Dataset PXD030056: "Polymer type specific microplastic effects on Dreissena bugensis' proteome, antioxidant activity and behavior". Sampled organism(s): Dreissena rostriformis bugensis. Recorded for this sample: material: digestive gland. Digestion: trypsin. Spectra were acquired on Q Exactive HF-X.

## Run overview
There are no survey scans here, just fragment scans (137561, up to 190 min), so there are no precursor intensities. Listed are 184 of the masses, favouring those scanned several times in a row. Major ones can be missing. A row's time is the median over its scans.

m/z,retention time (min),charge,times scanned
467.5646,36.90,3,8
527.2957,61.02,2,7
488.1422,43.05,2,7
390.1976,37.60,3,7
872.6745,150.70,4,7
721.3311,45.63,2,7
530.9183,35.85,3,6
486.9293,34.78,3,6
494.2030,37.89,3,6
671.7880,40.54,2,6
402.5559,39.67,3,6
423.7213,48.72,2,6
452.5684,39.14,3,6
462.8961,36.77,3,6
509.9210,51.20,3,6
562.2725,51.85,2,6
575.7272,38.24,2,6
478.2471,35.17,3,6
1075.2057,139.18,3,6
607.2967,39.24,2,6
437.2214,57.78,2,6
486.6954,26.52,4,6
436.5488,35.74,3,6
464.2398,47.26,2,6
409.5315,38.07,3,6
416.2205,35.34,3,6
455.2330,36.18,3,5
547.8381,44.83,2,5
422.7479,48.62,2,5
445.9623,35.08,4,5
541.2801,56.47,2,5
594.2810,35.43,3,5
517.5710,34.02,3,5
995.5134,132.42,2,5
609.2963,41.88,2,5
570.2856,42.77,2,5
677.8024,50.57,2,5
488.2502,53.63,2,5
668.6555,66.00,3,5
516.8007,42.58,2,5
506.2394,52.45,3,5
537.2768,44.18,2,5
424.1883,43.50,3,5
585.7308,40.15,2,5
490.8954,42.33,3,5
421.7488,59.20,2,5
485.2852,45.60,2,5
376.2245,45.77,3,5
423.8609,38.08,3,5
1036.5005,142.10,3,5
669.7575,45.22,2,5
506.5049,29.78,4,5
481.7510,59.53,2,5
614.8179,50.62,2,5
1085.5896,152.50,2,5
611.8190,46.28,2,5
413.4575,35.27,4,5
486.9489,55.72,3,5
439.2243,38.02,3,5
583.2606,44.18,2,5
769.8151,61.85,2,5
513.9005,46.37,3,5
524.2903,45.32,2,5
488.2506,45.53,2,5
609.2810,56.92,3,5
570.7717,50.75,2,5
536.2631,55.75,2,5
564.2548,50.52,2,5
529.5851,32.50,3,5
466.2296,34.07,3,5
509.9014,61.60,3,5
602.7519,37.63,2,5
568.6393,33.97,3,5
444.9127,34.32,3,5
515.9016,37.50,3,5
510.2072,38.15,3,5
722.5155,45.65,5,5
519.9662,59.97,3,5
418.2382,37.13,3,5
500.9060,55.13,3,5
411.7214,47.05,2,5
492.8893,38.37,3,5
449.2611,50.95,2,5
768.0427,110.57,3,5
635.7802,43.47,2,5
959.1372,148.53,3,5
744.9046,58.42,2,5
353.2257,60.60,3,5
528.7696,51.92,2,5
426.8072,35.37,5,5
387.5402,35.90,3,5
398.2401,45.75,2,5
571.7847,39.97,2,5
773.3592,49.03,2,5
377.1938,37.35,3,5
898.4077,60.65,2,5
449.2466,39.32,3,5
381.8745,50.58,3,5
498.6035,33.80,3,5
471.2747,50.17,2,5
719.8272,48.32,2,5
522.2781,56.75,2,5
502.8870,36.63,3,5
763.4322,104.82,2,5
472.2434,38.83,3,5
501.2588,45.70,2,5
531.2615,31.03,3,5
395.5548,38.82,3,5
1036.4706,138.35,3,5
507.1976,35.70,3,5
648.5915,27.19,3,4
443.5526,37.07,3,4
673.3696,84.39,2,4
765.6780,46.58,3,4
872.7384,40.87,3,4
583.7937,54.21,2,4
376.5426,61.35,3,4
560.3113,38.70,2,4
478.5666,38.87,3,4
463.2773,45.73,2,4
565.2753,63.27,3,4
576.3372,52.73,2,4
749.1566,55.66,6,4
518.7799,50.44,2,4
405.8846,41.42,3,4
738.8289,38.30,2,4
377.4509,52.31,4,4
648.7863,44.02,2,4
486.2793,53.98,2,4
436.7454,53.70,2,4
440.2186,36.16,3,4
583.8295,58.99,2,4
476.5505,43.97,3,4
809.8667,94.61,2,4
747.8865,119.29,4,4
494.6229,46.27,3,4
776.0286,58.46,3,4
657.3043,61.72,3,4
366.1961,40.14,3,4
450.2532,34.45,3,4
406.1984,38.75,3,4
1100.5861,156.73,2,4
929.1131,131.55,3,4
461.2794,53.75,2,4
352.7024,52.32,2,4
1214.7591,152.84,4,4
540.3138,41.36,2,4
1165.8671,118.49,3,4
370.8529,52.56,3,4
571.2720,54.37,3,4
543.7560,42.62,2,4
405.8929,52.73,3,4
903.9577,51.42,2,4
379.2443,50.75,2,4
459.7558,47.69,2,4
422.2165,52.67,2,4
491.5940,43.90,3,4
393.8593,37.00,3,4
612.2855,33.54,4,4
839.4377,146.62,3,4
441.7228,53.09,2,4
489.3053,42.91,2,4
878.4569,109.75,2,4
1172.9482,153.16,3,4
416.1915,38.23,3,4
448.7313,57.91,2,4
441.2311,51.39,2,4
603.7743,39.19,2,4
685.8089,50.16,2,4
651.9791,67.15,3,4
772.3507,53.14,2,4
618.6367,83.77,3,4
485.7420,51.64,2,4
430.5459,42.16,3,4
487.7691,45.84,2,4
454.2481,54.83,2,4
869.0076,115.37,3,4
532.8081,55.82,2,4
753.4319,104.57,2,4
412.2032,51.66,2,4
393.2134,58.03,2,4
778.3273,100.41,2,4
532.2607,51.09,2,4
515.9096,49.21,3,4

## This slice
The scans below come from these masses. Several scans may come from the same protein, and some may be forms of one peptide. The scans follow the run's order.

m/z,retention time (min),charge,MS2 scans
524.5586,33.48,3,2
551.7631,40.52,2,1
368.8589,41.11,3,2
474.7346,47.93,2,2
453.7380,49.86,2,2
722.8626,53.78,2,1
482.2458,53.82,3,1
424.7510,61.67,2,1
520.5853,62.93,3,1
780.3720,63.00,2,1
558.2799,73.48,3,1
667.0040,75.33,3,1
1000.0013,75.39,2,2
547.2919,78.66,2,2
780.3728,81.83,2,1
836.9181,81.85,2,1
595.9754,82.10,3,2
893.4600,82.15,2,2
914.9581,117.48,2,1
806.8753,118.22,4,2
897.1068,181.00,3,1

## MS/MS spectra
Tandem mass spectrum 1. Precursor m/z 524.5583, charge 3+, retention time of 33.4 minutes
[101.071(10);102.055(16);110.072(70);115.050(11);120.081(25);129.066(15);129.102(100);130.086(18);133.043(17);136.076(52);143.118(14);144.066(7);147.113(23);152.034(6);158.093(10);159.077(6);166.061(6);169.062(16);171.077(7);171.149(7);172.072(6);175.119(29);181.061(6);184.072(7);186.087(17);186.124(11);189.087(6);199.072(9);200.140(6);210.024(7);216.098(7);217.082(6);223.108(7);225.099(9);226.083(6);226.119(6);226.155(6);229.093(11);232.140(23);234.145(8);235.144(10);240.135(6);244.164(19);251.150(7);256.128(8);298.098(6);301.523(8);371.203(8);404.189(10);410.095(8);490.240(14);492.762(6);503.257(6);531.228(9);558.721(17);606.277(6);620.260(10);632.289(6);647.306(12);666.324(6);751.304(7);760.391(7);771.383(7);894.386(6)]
Match: no reliable match

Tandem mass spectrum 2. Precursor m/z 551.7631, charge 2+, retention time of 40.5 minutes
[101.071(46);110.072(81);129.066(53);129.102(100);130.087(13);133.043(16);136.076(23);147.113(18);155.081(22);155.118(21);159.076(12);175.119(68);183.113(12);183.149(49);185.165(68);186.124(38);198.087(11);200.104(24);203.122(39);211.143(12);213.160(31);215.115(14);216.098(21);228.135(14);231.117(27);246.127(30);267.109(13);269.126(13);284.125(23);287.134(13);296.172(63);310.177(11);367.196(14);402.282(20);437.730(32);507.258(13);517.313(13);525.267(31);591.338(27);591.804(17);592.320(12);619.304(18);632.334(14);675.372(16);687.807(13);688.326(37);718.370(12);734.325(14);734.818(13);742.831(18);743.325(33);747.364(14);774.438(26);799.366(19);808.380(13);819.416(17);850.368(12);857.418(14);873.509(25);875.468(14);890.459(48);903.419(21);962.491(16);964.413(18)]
Match: GAASQYGTGKY
Confidence: confident
Peak labels:
310.18  y(2)
367.20  y(3)
525.27  y(5)
688.33  y(6)
903.42  y(8)
129.07  b(2)
200.10  b(3)
287.13  b(4)
507.26  y(5)-H2O
799.37  y(7)-NH3
269.13  b(4)-H2O
101.07  a(2)
136.08  imm(Y)

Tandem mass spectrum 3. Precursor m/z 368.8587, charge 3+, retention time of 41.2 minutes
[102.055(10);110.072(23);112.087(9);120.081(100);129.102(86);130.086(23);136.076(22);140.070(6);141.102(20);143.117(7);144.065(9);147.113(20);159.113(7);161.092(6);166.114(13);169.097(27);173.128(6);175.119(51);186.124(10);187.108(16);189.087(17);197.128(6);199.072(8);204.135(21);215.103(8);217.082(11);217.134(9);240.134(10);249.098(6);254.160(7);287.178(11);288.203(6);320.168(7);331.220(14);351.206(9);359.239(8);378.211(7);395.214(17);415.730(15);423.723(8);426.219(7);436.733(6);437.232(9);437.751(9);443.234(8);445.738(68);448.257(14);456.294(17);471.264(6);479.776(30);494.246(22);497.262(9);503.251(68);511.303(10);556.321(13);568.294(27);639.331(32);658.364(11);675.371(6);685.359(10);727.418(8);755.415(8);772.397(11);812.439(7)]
Match: VDTSELERR
Confidence: confident
Peak labels:
175.12  y(1)
331.22  y(2)
166.11  y(2) 2+
287.18  y(4) 2+
395.21  y(6) 2+
445.74  y(7) 2+
503.25  y(8) 2+
215.10  b(2)
443.23  y(3)-NH3
556.32  y(4)-NH3
685.36  y(5)-NH3
772.40  y(6)-NH3
436.73  y(7)-H2O 2+
494.25  y(8)-H2O 2+
187.11  a(2)
102.06  imm(E)
112.09  imm(R-NH3)

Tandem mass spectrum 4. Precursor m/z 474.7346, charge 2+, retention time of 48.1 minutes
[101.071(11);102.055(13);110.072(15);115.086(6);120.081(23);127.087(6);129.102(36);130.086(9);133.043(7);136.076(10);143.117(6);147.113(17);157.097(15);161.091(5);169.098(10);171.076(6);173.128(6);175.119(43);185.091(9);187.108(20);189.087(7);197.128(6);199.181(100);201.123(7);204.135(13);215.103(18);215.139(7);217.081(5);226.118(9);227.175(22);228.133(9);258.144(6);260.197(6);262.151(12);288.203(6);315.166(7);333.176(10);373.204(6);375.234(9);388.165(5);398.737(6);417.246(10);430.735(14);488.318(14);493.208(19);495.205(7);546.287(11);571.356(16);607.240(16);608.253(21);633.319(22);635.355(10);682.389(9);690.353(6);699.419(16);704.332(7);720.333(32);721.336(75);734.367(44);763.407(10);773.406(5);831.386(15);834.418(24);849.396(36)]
Match: VDTSELER
Confidence: confident
Peak labels:
175.12  y(1)
417.25  y(3)
546.29  y(4)
633.32  y(5)
734.37  y(6)
849.40  y(7)
215.10  b(2)
831.39  y(7)-H2O
187.11  a(2)
102.06  imm(E)

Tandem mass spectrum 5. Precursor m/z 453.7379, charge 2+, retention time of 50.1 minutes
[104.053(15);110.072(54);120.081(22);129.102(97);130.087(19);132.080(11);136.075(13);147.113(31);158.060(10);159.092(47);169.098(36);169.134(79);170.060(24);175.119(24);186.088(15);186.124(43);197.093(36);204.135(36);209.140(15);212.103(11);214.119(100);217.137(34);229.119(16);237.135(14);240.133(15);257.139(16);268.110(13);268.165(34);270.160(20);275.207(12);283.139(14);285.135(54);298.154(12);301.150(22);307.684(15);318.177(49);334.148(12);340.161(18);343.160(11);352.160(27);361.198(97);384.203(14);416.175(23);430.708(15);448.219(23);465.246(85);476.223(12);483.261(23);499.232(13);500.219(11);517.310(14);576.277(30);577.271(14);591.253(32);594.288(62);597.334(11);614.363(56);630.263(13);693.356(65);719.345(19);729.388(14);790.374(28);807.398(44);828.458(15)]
Match: VNSMKEAK
Confidence: tentative
Runners-up: VNPGSYAAK, doubtful
More than one peptide fits the precursor and some of the fragments.
Peak labels, assuming the first:
147.11  y(1)
693.36  y(6)
807.40  y(7)
214.12  b(2)
301.15  b(3)
129.10  y(1)-H2O
130.09  y(1)-NH3
790.37  y(7)-NH3
197.09  b(2)-NH3
283.14  b(3)-H2O
186.12  a(2)
104.05  imm(M)

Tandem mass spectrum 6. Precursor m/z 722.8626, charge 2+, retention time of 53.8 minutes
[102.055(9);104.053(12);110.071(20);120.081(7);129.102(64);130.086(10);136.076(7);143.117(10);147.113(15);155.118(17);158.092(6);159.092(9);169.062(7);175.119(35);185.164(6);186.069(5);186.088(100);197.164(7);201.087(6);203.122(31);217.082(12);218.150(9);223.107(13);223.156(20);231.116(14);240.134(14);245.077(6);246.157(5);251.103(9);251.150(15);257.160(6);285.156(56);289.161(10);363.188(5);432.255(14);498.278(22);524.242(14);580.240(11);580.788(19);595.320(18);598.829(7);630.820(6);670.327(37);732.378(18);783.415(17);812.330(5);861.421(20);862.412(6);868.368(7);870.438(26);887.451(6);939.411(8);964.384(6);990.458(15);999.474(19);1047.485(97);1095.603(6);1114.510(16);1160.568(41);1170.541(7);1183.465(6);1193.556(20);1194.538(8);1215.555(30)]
Match: ANVIGEEHYSVAR
Confidence: confident
Peak labels:
175.12  y(1)
246.16  y(2)
432.26  y(4)
595.32  y(5)
732.38  y(6)
861.42  y(7)
990.46  y(8)
1047.49  y(9)
524.24  y(9) 2+
1160.57  y(10)
580.79  y(10) 2+
186.09  b(2)
285.16  b(3)
169.06  b(2)-NH3
158.09  a(2)
257.16  a(3)
223.11  int YS-CO
251.10  int YS
102.06  imm(E)
110.07  imm(H)
136.08  imm(Y)

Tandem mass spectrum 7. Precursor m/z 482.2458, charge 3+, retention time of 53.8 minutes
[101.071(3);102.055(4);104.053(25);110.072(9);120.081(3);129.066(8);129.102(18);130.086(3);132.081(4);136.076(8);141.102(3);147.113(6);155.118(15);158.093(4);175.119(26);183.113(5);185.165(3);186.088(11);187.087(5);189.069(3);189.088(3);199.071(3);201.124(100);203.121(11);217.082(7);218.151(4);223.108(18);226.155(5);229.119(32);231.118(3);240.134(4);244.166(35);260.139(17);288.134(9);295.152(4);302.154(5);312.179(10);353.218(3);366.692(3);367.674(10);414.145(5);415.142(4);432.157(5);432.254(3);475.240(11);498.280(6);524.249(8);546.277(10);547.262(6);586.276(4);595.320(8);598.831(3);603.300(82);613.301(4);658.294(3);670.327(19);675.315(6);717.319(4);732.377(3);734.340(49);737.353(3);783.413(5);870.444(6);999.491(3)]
Same neutral mass as scan 6, at another charge and at about the same time. Shared peaks include that scan's b(2), y(1), y(4), y(5), y(6) and y(9) 2+.
Match: ANVIGEEHYSVAR
Confidence: leaning
Peak labels:
175.12  y(1)
432.25  y(4)
595.32  y(5)
732.38  y(6)
366.69  y(6) 2+
524.25  y(9) 2+
186.09  b(2)
158.09  a(2)
102.06  imm(E)
110.07  imm(H)
136.08  imm(Y)

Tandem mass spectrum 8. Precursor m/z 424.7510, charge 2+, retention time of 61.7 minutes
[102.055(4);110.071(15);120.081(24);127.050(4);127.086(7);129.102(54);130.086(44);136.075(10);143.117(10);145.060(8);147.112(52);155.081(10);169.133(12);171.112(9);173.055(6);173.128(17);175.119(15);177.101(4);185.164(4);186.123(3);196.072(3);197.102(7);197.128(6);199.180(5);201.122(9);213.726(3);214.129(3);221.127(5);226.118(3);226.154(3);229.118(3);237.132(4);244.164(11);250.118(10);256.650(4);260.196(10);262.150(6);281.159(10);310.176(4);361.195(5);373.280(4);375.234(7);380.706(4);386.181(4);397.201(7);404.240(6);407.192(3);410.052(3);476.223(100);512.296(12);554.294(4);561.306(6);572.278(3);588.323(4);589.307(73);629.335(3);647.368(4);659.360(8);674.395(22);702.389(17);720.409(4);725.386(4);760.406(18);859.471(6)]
Match: GRFDLLK
Confidence: tentative
Runners-up: GDRFLLK, doubtful
More than one peptide fits the precursor and some of the fragments.
Peak labels, assuming the first:
147.11  y(1)
260.20  y(2)
373.28  y(3)
214.13  b(2)
361.20  b(3)
476.22  b(4)
589.31  b(5)
702.39  b(6)
129.10  y(1)-H2O
130.09  y(1)-NH3
197.10  b(2)-NH3
572.28  b(5)-NH3
674.40  a(6)
201.12  int DL-CO
229.12  int DL
120.08  imm(F)
Apparently also in the isolation window: DGSGPVTFHVTR [z=3] - b(2) 173.06, y(1) 175.12, y(3) 375.23, y(5) 659.36, y(6) 760.41, y(7) 859.47

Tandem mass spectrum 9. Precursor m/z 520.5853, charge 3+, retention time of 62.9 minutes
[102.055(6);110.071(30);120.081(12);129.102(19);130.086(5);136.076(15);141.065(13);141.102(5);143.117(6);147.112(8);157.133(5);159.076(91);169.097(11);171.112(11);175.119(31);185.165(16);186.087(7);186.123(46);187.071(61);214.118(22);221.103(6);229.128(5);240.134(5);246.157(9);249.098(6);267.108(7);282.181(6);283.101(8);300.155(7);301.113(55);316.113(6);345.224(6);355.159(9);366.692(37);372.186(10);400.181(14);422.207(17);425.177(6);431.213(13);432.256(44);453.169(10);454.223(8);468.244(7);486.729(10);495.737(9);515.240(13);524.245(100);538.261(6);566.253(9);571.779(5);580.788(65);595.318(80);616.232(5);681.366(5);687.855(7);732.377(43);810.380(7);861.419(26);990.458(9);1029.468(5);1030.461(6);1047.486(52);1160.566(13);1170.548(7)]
Relative to scan 6, this peptide measures about 115.02 Da heavier. The peaks in common include scan 6's y(5), y(6), y(7), y(8), y(9), y(9) 2+, y(10) and y(10) 2+. Shifted by that mass: scan 6's b(2) to 301.11 (b(3) here), b(3) to 400.18 (b(4) here).
Match: DANVIGEEHYSVAR
Confidence: confident
Peak labels:
175.12  y(1)
246.16  y(2)
345.22  y(3)
432.26  y(4)
595.32  y(5)
732.38  y(6)
366.69  y(6) 2+
861.42  y(7)
431.21  y(7) 2+
990.46  y(8)
495.74  y(8) 2+
1047.49  y(9)
524.25  y(9) 2+
1160.57  y(10)
580.79  y(10) 2+
187.07  b(2)
301.11  b(3)
400.18  b(4)
229.13  y(2)-NH3
422.21  y(7)-H2O 2+
486.73  y(8)-H2O 2+
1029.47  y(9)-H2O
1030.46  y(9)-NH3
515.24  y(9)-H2O 2+
571.78  y(10)-H2O 2+
283.10  b(3)-H2O
159.08  a(2)
372.19  a(4)
143.12  int IG-CO
171.11  int IG
186.09  int AN
186.12  int NV-CO
214.12  int NV
249.10  int EH-H2O
267.11  int EH
300.16  int IGE
316.11  int GEE
453.17  int GEEH
102.06  imm(E)
110.07  imm(H)
136.08  imm(Y)

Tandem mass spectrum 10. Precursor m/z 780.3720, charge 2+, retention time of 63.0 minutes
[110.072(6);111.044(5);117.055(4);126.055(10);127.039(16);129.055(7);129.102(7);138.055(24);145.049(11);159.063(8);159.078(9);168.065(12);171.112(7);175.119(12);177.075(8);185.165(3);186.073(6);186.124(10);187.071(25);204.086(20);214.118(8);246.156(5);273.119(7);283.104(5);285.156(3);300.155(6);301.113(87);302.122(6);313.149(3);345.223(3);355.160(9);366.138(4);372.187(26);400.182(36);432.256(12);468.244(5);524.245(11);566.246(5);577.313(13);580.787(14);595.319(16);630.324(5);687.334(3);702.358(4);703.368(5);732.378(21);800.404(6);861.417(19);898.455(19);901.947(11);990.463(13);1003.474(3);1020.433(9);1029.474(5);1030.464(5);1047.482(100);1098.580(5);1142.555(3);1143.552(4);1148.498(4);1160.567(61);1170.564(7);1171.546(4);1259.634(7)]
Same neutral mass as scan 9, in a different charge state and at about the same time. Shared peaks include scan 9's y(5), y(6), y(7), y(8), y(9), y(9) 2+, y(10) and y(10) 2+.
Match: DANVIGEEHYSVAR
Confidence: confident
Peak labels:
175.12  y(1)
246.16  y(2)
345.22  y(3)
432.26  y(4)
595.32  y(5)
732.38  y(6)
861.42  y(7)
990.46  y(8)
1047.48  y(9)
524.25  y(9) 2+
1160.57  y(10)
580.79  y(10) 2+
1259.63  y(11)
630.32  y(11) 2+
187.07  b(2)
301.11  b(3)
400.18  b(4)
577.31  y(5)-H2O
1029.47  y(9)-H2O
1030.46  y(9)-NH3
1142.56  y(10)-H2O
283.10  b(3)-H2O
159.08  a(2)
273.12  a(3)
372.19  a(4)
171.11  int IG
186.12  int NV-CO
214.12  int NV
285.16  int ANV
300.16  int IGE
110.07  imm(H)
1143.55  y(10)-H2O isotope

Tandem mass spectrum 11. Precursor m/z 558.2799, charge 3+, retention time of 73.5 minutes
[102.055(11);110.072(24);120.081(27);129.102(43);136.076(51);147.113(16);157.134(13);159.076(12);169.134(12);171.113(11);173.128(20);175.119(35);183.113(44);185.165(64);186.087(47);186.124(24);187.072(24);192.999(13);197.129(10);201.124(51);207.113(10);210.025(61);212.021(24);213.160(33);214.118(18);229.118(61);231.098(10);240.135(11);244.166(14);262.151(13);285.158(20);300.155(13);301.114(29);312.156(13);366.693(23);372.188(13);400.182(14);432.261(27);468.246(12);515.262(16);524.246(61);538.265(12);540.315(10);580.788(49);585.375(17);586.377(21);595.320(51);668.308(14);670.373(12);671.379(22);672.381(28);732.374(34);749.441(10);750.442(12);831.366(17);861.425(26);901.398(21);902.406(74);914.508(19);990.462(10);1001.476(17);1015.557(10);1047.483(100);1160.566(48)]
Against scan 9, the neutral mass is about 113.08 Da heavier. The peaks in common include scan 9's y(6), y(6) 2+, y(7), y(8), y(9), y(9) 2+, y(10) and y(10) 2+. Shifted by that mass: that scan's b(2) to 300.16 (b(3) here).
Match: LDANVIGEEHYSVAR
Confidence: confident
Peak labels:
175.12  y(1)
432.26  y(4)
595.32  y(5)
732.37  y(6)
366.69  y(6) 2+
861.43  y(7)
990.46  y(8)
1047.48  y(9)
524.25  y(9) 2+
1160.57  y(10)
580.79  y(10) 2+
229.12  b(2)
300.16  b(3)
201.12  a(2)
301.11  int DAN
400.18  int DANV
102.06  imm(E)
110.07  imm(H)
136.08  imm(Y)

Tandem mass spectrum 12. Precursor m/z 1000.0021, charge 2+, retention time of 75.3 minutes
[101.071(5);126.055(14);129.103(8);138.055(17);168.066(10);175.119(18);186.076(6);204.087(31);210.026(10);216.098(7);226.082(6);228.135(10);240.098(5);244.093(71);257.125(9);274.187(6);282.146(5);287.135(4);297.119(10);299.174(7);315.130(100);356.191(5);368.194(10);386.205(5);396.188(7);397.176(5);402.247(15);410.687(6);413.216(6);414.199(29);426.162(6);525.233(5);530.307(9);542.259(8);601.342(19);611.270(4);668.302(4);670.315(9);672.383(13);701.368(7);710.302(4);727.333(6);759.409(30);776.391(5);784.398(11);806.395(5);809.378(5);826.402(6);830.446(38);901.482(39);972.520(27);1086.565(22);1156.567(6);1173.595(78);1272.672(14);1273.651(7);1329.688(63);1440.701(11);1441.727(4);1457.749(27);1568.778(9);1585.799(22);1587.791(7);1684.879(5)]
Match: NEAVQQGVANAASSAAQGAVR
Confidence: confident
Peak labels:
175.12  y(1)
274.19  y(2)
402.25  y(4)
530.31  y(5)
601.34  y(6)
672.38  y(7)
759.41  y(8)
1173.60  y(13)
1272.67  y(14)
1329.69  y(15)
1457.75  y(16)
1585.80  y(17)
1684.88  y(18)
244.09  b(2)
315.13  b(3)
414.20  b(4)
542.26  b(5)
670.32  b(6)
727.33  b(7)
826.40  b(8)
1156.57  y(13)-NH3
1440.70  y(16)-NH3
1568.78  y(17)-NH3
784.40  y(17)-H2O 2+
226.08  b(2)-H2O
297.12  b(3)-H2O
396.19  b(4)-H2O
397.18  b(4)-NH3
525.23  b(5)-NH3
710.30  b(7)-NH3
809.38  b(8)-NH3
216.10  a(2)
287.14  a(3)
386.21  a(4)
228.14  int VQ
257.13  int QQ
299.17  int AVQ
356.19  int VQQ
413.22  int VQQG
101.07  imm(Q)

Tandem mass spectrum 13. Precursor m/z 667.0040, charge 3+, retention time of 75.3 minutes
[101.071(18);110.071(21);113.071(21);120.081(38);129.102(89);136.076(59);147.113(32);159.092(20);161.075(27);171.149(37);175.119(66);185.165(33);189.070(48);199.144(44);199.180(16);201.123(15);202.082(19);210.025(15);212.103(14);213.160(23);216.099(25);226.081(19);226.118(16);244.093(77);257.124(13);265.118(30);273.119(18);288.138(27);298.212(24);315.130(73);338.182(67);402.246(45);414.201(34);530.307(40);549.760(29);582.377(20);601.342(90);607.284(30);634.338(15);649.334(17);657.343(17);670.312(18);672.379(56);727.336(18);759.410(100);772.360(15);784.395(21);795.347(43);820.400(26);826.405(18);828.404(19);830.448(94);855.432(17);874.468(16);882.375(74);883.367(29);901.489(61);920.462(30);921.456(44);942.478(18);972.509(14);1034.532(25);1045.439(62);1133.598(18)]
The same neutral mass as scan 12, at another charge and at about the same time. Recurring here: scan 12's b(7), b(8), y(1), y(4), y(5), y(6), y(7) and y(8).
Match: NEAVQQGVANAASSAAQGAVR
Confidence: fairly confident
Peak labels:
175.12  y(1)
402.25  y(4)
530.31  y(5)
601.34  y(6)
672.38  y(7)
759.41  y(8)
244.09  b(2)
315.13  b(3)
414.20  b(4)
670.31  b(6)
727.34  b(7)
826.41  b(8)
784.40  y(17)-H2O 2+
226.08  b(2)-H2O
216.10  a(2)
257.12  int ANA
101.07  imm(Q)

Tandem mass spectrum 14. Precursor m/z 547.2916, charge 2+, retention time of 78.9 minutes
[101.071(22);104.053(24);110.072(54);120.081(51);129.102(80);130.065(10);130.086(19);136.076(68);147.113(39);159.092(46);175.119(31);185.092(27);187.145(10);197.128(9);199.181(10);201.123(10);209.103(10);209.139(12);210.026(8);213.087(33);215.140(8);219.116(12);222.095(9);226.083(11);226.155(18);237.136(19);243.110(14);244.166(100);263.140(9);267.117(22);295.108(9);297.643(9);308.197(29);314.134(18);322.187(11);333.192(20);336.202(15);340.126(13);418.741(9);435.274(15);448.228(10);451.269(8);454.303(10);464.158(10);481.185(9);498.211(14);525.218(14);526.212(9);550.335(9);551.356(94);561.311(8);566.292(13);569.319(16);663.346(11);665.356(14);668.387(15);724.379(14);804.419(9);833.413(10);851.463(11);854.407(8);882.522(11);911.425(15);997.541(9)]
Match: QNNWPPLPK
Confidence: confident
Peak labels:
147.11  y(1)
244.17  y(2)
454.30  y(4)
551.36  y(5)
243.11  b(2)
129.10  y(1)-H2O
130.09  y(1)-NH3
226.16  y(2)-H2O
226.08  b(2)-NH3
340.13  b(3)-NH3
525.22  b(4)-H2O
101.07  a(1)
308.20  int PPL
159.09  imm(W)

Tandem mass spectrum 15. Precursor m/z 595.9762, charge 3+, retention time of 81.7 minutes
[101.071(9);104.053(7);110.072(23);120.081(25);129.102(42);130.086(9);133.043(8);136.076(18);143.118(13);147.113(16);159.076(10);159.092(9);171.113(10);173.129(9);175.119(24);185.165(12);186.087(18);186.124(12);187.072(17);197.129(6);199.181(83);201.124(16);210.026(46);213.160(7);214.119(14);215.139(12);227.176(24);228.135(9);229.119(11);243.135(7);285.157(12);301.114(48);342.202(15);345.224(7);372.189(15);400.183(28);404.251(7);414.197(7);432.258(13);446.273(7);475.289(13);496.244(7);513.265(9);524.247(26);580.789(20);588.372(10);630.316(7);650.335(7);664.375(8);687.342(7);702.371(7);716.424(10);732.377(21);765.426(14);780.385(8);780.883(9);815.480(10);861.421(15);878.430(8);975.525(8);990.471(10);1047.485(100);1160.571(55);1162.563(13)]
Against scan 11, this peptide measures about 113.09 Da heavier. Shared peaks include that scan's y(4), y(6), y(7), y(8), y(9), y(9) 2+, y(10) and y(10) 2+. Moved by the same mass: that scan's b(2) to 342.20 (b(3) here).
Match: ILDANVIGEEHYSVAR
Confidence: confident
Peak labels:
175.12  y(1)
345.22  y(3)
432.26  y(4)
732.38  y(6)
861.42  y(7)
990.47  y(8)
1047.49  y(9)
524.25  y(9) 2+
1160.57  y(10)
580.79  y(10) 2+
630.32  y(11) 2+
687.34  y(12) 2+
780.39  y(14) 2+
227.18  b(2)
342.20  b(3)
199.18  a(2)
143.12  int IG-CO
159.08  int DA-CO
171.11  int IG
185.17  int VI-CO
186.09  int AN
186.12  int NV-CO
187.07  int DA
201.12  int LD-CO
213.16  int VI
214.12  int NV
229.12  int LD
285.16  int ANV
301.11  int DAN
400.18  int DANV
414.20  int LDAN
110.07  imm(H)
136.08  imm(Y)
780.88  y(14) 2+ isotope

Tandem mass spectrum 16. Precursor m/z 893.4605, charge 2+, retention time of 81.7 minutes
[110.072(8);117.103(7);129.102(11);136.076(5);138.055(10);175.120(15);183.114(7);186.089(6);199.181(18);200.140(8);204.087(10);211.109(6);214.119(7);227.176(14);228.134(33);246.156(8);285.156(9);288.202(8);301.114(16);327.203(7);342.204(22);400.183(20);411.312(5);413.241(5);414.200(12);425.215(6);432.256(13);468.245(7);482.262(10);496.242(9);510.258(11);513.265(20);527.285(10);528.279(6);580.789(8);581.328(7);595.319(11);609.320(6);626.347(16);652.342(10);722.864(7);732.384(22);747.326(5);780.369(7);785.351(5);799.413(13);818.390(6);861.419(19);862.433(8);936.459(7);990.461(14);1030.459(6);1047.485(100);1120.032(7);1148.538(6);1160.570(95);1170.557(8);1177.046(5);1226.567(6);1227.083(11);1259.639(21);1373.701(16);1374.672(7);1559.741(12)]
Same neutral mass as scan 15, in a different charge state and at about the same time. The peaks in common include scan 15's y(4), y(6), y(7), y(8), y(9), y(10), y(10) 2+ and y(14) 2+.
Match: ILDANVIGEEHYSVAR
Confidence: confident
Peak labels:
175.12  y(1)
246.16  y(2)
432.26  y(4)
595.32  y(5)
732.38  y(6)
861.42  y(7)
990.46  y(8)
1047.49  y(9)
1160.57  y(10)
580.79  y(10) 2+
1259.64  y(11)
1373.70  y(12)
722.86  y(13) 2+
1559.74  y(14)
780.37  y(14) 2+
227.18  b(2)
342.20  b(3)
413.24  b(4)
527.29  b(5)
626.35  b(6)
1030.46  y(9)-NH3
510.26  b(5)-NH3
609.32  b(6)-NH3
199.18  a(2)
186.09  int AN
214.12  int NV
285.16  int ANV
301.11  int DAN
327.20  int NVI
400.18  int DANV
414.20  int LDAN
110.07  imm(H)
136.08  imm(Y)

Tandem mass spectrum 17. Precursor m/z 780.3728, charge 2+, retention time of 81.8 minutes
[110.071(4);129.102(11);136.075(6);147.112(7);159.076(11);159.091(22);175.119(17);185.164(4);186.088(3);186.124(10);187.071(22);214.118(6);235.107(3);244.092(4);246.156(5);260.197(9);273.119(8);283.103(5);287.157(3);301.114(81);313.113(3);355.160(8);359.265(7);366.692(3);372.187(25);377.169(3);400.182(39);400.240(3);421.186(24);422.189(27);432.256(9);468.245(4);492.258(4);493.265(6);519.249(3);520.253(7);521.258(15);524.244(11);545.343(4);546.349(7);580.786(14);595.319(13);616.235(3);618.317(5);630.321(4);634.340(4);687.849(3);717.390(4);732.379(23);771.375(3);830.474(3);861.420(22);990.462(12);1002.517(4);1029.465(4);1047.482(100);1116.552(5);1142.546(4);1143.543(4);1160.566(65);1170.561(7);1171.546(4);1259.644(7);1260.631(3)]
The same precursor as scan 10, but 19 min later. Shared peaks include scan 10's y(7), y(8), y(9), y(9) 2+, y(10), y(10) 2+, y(11) and y(11) 2+.
Match: DANVIGEEHYSVAR
Confidence: confident
Peak labels:
175.12  y(1)
246.16  y(2)
432.26  y(4)
595.32  y(5)
732.38  y(6)
861.42  y(7)
990.46  y(8)
1047.48  y(9)
524.24  y(9) 2+
1160.57  y(10)
580.79  y(10) 2+
1259.64  y(11)
630.32  y(11) 2+
187.07  b(2)
301.11  b(3)
400.18  b(4)
1029.47  y(9)-H2O
1143.54  y(10)-NH3
283.10  b(3)-H2O
159.08  a(2)
273.12  a(3)
372.19  a(4)
771.38  prec-H2O 2+
186.09  int AN
186.12  int NV-CO
214.12  int NV
110.07  imm(H)
136.08  imm(Y)

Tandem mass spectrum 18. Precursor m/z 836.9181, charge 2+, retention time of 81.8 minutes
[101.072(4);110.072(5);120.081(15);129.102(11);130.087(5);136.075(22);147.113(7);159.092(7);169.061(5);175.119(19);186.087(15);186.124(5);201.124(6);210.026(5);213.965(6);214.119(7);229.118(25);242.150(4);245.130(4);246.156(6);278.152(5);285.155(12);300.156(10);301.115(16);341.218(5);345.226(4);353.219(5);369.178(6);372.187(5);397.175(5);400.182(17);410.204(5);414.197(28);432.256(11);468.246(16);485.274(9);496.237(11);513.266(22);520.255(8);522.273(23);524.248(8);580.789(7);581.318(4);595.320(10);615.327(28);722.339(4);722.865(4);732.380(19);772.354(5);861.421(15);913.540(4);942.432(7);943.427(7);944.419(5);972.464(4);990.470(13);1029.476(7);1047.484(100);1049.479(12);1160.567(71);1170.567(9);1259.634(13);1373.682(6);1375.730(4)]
Same neutral mass as scan 11, in a different charge state, but 8 min later. The peaks in common include that scan's y(5), y(6), y(7), y(8), y(9), y(9) 2+, y(10) and y(10) 2+.
Match: LDANVIGEEHYSVAR
Confidence: confident
Peak labels:
175.12  y(1)
246.16  y(2)
345.23  y(3)
432.26  y(4)
595.32  y(5)
732.38  y(6)
861.42  y(7)
990.47  y(8)
1047.48  y(9)
524.25  y(9) 2+
1160.57  y(10)
580.79  y(10) 2+
1259.63  y(11)
1373.68  y(12)
722.87  y(13) 2+
229.12  b(2)
300.16  b(3)
414.20  b(4)
513.27  b(5)
972.46  y(8)-H2O
1029.48  y(9)-H2O
397.18  b(4)-NH3
496.24  b(5)-NH3
201.12  a(2)
485.27  a(5)
186.09  int AN
186.12  int NV-CO
214.12  int NV
285.16  int ANV
301.12  int DAN
400.18  int DANV
110.07  imm(H)
136.08  imm(Y)

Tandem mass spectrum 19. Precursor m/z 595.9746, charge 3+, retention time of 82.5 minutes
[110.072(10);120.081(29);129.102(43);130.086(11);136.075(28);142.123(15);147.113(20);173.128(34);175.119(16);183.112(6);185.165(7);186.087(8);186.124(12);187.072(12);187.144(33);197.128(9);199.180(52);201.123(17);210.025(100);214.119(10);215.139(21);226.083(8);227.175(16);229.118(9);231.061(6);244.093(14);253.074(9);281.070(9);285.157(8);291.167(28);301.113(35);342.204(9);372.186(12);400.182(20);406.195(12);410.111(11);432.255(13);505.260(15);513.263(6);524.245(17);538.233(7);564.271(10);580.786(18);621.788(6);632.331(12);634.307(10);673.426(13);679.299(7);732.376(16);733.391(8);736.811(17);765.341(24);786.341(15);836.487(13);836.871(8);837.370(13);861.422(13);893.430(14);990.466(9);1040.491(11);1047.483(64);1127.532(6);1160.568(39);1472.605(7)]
Same neutral mass as scan 16, in a different charge state. Recurring here: scan 16's y(1), y(4), y(6), y(7), y(8), y(9), y(10) and y(10) 2+.
Match: ILDANVIGEEHYSVAR
Confidence: confident
Peak labels:
175.12  y(1)
432.26  y(4)
732.38  y(6)
861.42  y(7)
990.47  y(8)
1047.48  y(9)
524.25  y(9) 2+
1160.57  y(10)
580.79  y(10) 2+
227.18  b(2)
342.20  b(3)
199.18  a(2)
285.16  int ANV
301.11  int DAN
400.18  int DANV
110.07  imm(H)
136.08  imm(Y)

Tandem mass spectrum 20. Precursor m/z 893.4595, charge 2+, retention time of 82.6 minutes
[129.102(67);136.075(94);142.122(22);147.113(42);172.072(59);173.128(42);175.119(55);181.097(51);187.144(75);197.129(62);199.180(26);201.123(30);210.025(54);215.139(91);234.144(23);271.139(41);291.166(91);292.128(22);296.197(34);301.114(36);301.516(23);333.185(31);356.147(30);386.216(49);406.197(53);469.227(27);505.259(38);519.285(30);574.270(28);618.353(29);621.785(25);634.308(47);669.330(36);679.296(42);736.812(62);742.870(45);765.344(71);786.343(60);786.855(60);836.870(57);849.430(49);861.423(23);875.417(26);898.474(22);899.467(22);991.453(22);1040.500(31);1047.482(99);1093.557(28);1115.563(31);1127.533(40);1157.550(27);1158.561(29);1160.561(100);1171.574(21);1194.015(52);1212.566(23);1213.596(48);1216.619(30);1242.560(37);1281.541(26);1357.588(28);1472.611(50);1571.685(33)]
Same precursor as scan 16. Recurring here: scan 16's y(1), y(7), y(9) and y(10).
Match: ILDANVIGEEHYSVAR
Confidence: fairly confident
Peak labels:
175.12  y(1)
861.42  y(7)
1047.48  y(9)
1160.56  y(10)
669.33  b(12)-NH3 2+
199.18  a(2)
136.08  imm(Y)

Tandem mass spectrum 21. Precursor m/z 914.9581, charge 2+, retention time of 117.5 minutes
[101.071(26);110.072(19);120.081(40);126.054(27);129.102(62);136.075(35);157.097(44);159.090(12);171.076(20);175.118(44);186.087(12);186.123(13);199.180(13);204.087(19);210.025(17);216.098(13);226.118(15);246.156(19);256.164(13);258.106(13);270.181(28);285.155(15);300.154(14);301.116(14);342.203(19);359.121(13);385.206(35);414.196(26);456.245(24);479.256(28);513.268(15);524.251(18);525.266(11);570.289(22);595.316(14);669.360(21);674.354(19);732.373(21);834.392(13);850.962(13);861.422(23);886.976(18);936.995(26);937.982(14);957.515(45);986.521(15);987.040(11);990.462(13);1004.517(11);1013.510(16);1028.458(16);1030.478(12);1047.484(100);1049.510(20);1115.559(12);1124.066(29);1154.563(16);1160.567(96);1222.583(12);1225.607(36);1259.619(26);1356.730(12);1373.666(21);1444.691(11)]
Compared with scan 15, the neutral mass is about 42.99 Da heavier. Shared peaks include scan 15's y(1), y(6), y(7), y(8), y(9), y(9) 2+ and y(10). Moved by the same mass: that scan's b(3) to 385.21.
Match: (+43.01)-ILDANVIGEEHYSVAR
Confidence: fairly confident
Peak labels:
175.12  y(1)
246.16  y(2)
595.32  y(5)
732.37  y(6)
861.42  y(7)
990.46  y(8)
1047.48  y(9)
524.25  y(9) 2+
1160.57  y(10)
1259.62  y(11)
1373.67  y(12)
1444.69  y(13)
157.10  b(1)
270.18  b(2)
385.21  b(3)
456.25  b(4)
570.29  b(5)
669.36  b(6)
129.10  a(1)
186.09  int AN
285.16  int ANV
300.15  int LDA
301.12  int DAN
414.20  int LDAN
110.07  imm(H)
136.08  imm(Y)

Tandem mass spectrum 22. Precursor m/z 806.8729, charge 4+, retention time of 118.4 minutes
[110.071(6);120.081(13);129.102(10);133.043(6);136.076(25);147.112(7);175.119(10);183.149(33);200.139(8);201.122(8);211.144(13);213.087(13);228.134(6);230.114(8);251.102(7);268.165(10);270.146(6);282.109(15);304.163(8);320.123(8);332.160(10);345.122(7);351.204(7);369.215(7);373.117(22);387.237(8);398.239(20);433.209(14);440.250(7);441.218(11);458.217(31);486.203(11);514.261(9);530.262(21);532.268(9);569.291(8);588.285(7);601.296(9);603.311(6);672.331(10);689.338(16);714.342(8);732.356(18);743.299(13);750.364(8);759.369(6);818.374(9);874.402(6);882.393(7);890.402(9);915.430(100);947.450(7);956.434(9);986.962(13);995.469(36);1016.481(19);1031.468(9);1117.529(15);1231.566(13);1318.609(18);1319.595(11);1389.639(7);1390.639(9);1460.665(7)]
Match: unassigned

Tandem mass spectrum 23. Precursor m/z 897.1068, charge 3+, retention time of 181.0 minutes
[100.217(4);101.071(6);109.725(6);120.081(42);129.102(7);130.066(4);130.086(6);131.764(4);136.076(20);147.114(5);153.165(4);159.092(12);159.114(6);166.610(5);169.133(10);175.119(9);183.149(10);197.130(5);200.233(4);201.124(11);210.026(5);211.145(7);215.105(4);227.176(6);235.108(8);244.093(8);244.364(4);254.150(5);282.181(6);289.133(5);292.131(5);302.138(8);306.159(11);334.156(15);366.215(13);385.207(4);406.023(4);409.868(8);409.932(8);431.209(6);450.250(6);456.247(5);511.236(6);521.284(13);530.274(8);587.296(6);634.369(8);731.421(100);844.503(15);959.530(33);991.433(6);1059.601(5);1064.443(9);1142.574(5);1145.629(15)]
Match: WFPVGPC(+57.02)FYQDFSVDIPLAFQR
Confidence: fairly confident
Peak labels:
175.12  y(1)
450.25  y(3)
521.28  y(4)
634.37  y(5)
731.42  y(6)
366.22  y(6) 2+
844.50  y(7)
959.53  y(8)
1145.63  y(10)
334.16  b(2)
431.21  b(3)
530.27  b(4)
587.30  b(5)
306.16  a(2)
169.13  int PV-CO
183.15  int IP-CO
197.13  int PV
211.15  int IP
215.11  int VD
235.11  int FS
244.09  int QD
254.15  int PVG
282.18  int PLA
292.13  int YQ
511.24  int PVGPC(+57.02)
101.07  imm(Q)
120.08  imm(F)
136.08  imm(Y)
159.09  imm(W)

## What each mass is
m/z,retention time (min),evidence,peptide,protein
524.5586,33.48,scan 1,unlabelled,-
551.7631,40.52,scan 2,GAASQYGTGKY,Secretory carrier-associated membrane protein (A0A9D4KBR6)
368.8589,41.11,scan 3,VDTSELERR,Secretory carrier-associated membrane protein (A0A9D4KBR6)
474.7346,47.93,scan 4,VDTSELER,Secretory carrier-associated membrane protein (A0A9D4KBR6)
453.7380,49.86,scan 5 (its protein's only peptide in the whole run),VNSMKEAK (only a guess),"X-ray radiation resistance-associated protein 1 (A0A9D4JBQ3), if the peptide is right (rests on one peptide)"
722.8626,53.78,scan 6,ANVIGEEHYSVAR,atp synthase
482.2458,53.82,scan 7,ANVIGEEHYSVAR (uncertain),"atp synthase, if the peptide is right"
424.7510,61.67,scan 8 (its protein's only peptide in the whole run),GRFDLLK (uncertain),"TRPM SLOG domain-containing protein (A0A9D3YMW8), if the peptide is right (rests on one peptide)"
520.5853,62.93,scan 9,DANVIGEEHYSVAR,atp synthase
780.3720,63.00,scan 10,DANVIGEEHYSVAR,atp synthase
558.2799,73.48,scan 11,LDANVIGEEHYSVAR,atp synthase
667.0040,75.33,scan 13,NEAVQQGVANAASSAAQGAVR,Secretory carrier-associated membrane protein (A0A9D4KBR6)
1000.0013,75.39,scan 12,NEAVQQGVANAASSAAQGAVR,Secretory carrier-associated membrane protein (A0A9D4KBR6)
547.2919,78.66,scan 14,QNNWPPLPK,Secretory carrier-associated membrane protein (A0A9D4KBR6)
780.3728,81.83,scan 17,DANVIGEEHYSVAR,atp synthase
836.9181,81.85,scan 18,LDANVIGEEHYSVAR,atp synthase
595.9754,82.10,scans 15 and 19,ILDANVIGEEHYSVAR,atp synthase
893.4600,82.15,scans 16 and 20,ILDANVIGEEHYSVAR,atp synthase
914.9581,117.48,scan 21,(+43.01)-ILDANVIGEEHYSVAR,atp synthase
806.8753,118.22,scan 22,unlabelled,-
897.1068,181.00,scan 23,WFPVGPC(+57.02)FYQDFSVDIPLAFQR,Secretory carrier-associated membrane protein (A0A9D4KBR6)

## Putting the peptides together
- Scans 2, 3, 4, 12, 13, 14 and 23: 6 peptides of Secretory carrier-associated membrane protein (DPMN_110234, A0A9D4KBR6, Dreissena polymorpha). These scans cover residues 83-91, 118-148 and 310-341 of its 341 residues.
- Scans 6, 9, 10, 11, 15, 16, 17, 18, 19, 20 and 21: 4 peptides of ATP synthase subunit beta (atp synthase, A0A0M7B7E8, Dreissena rostriformis). These scans cover residues 6-21 of its 48 residues. Scan 7 may belong here too.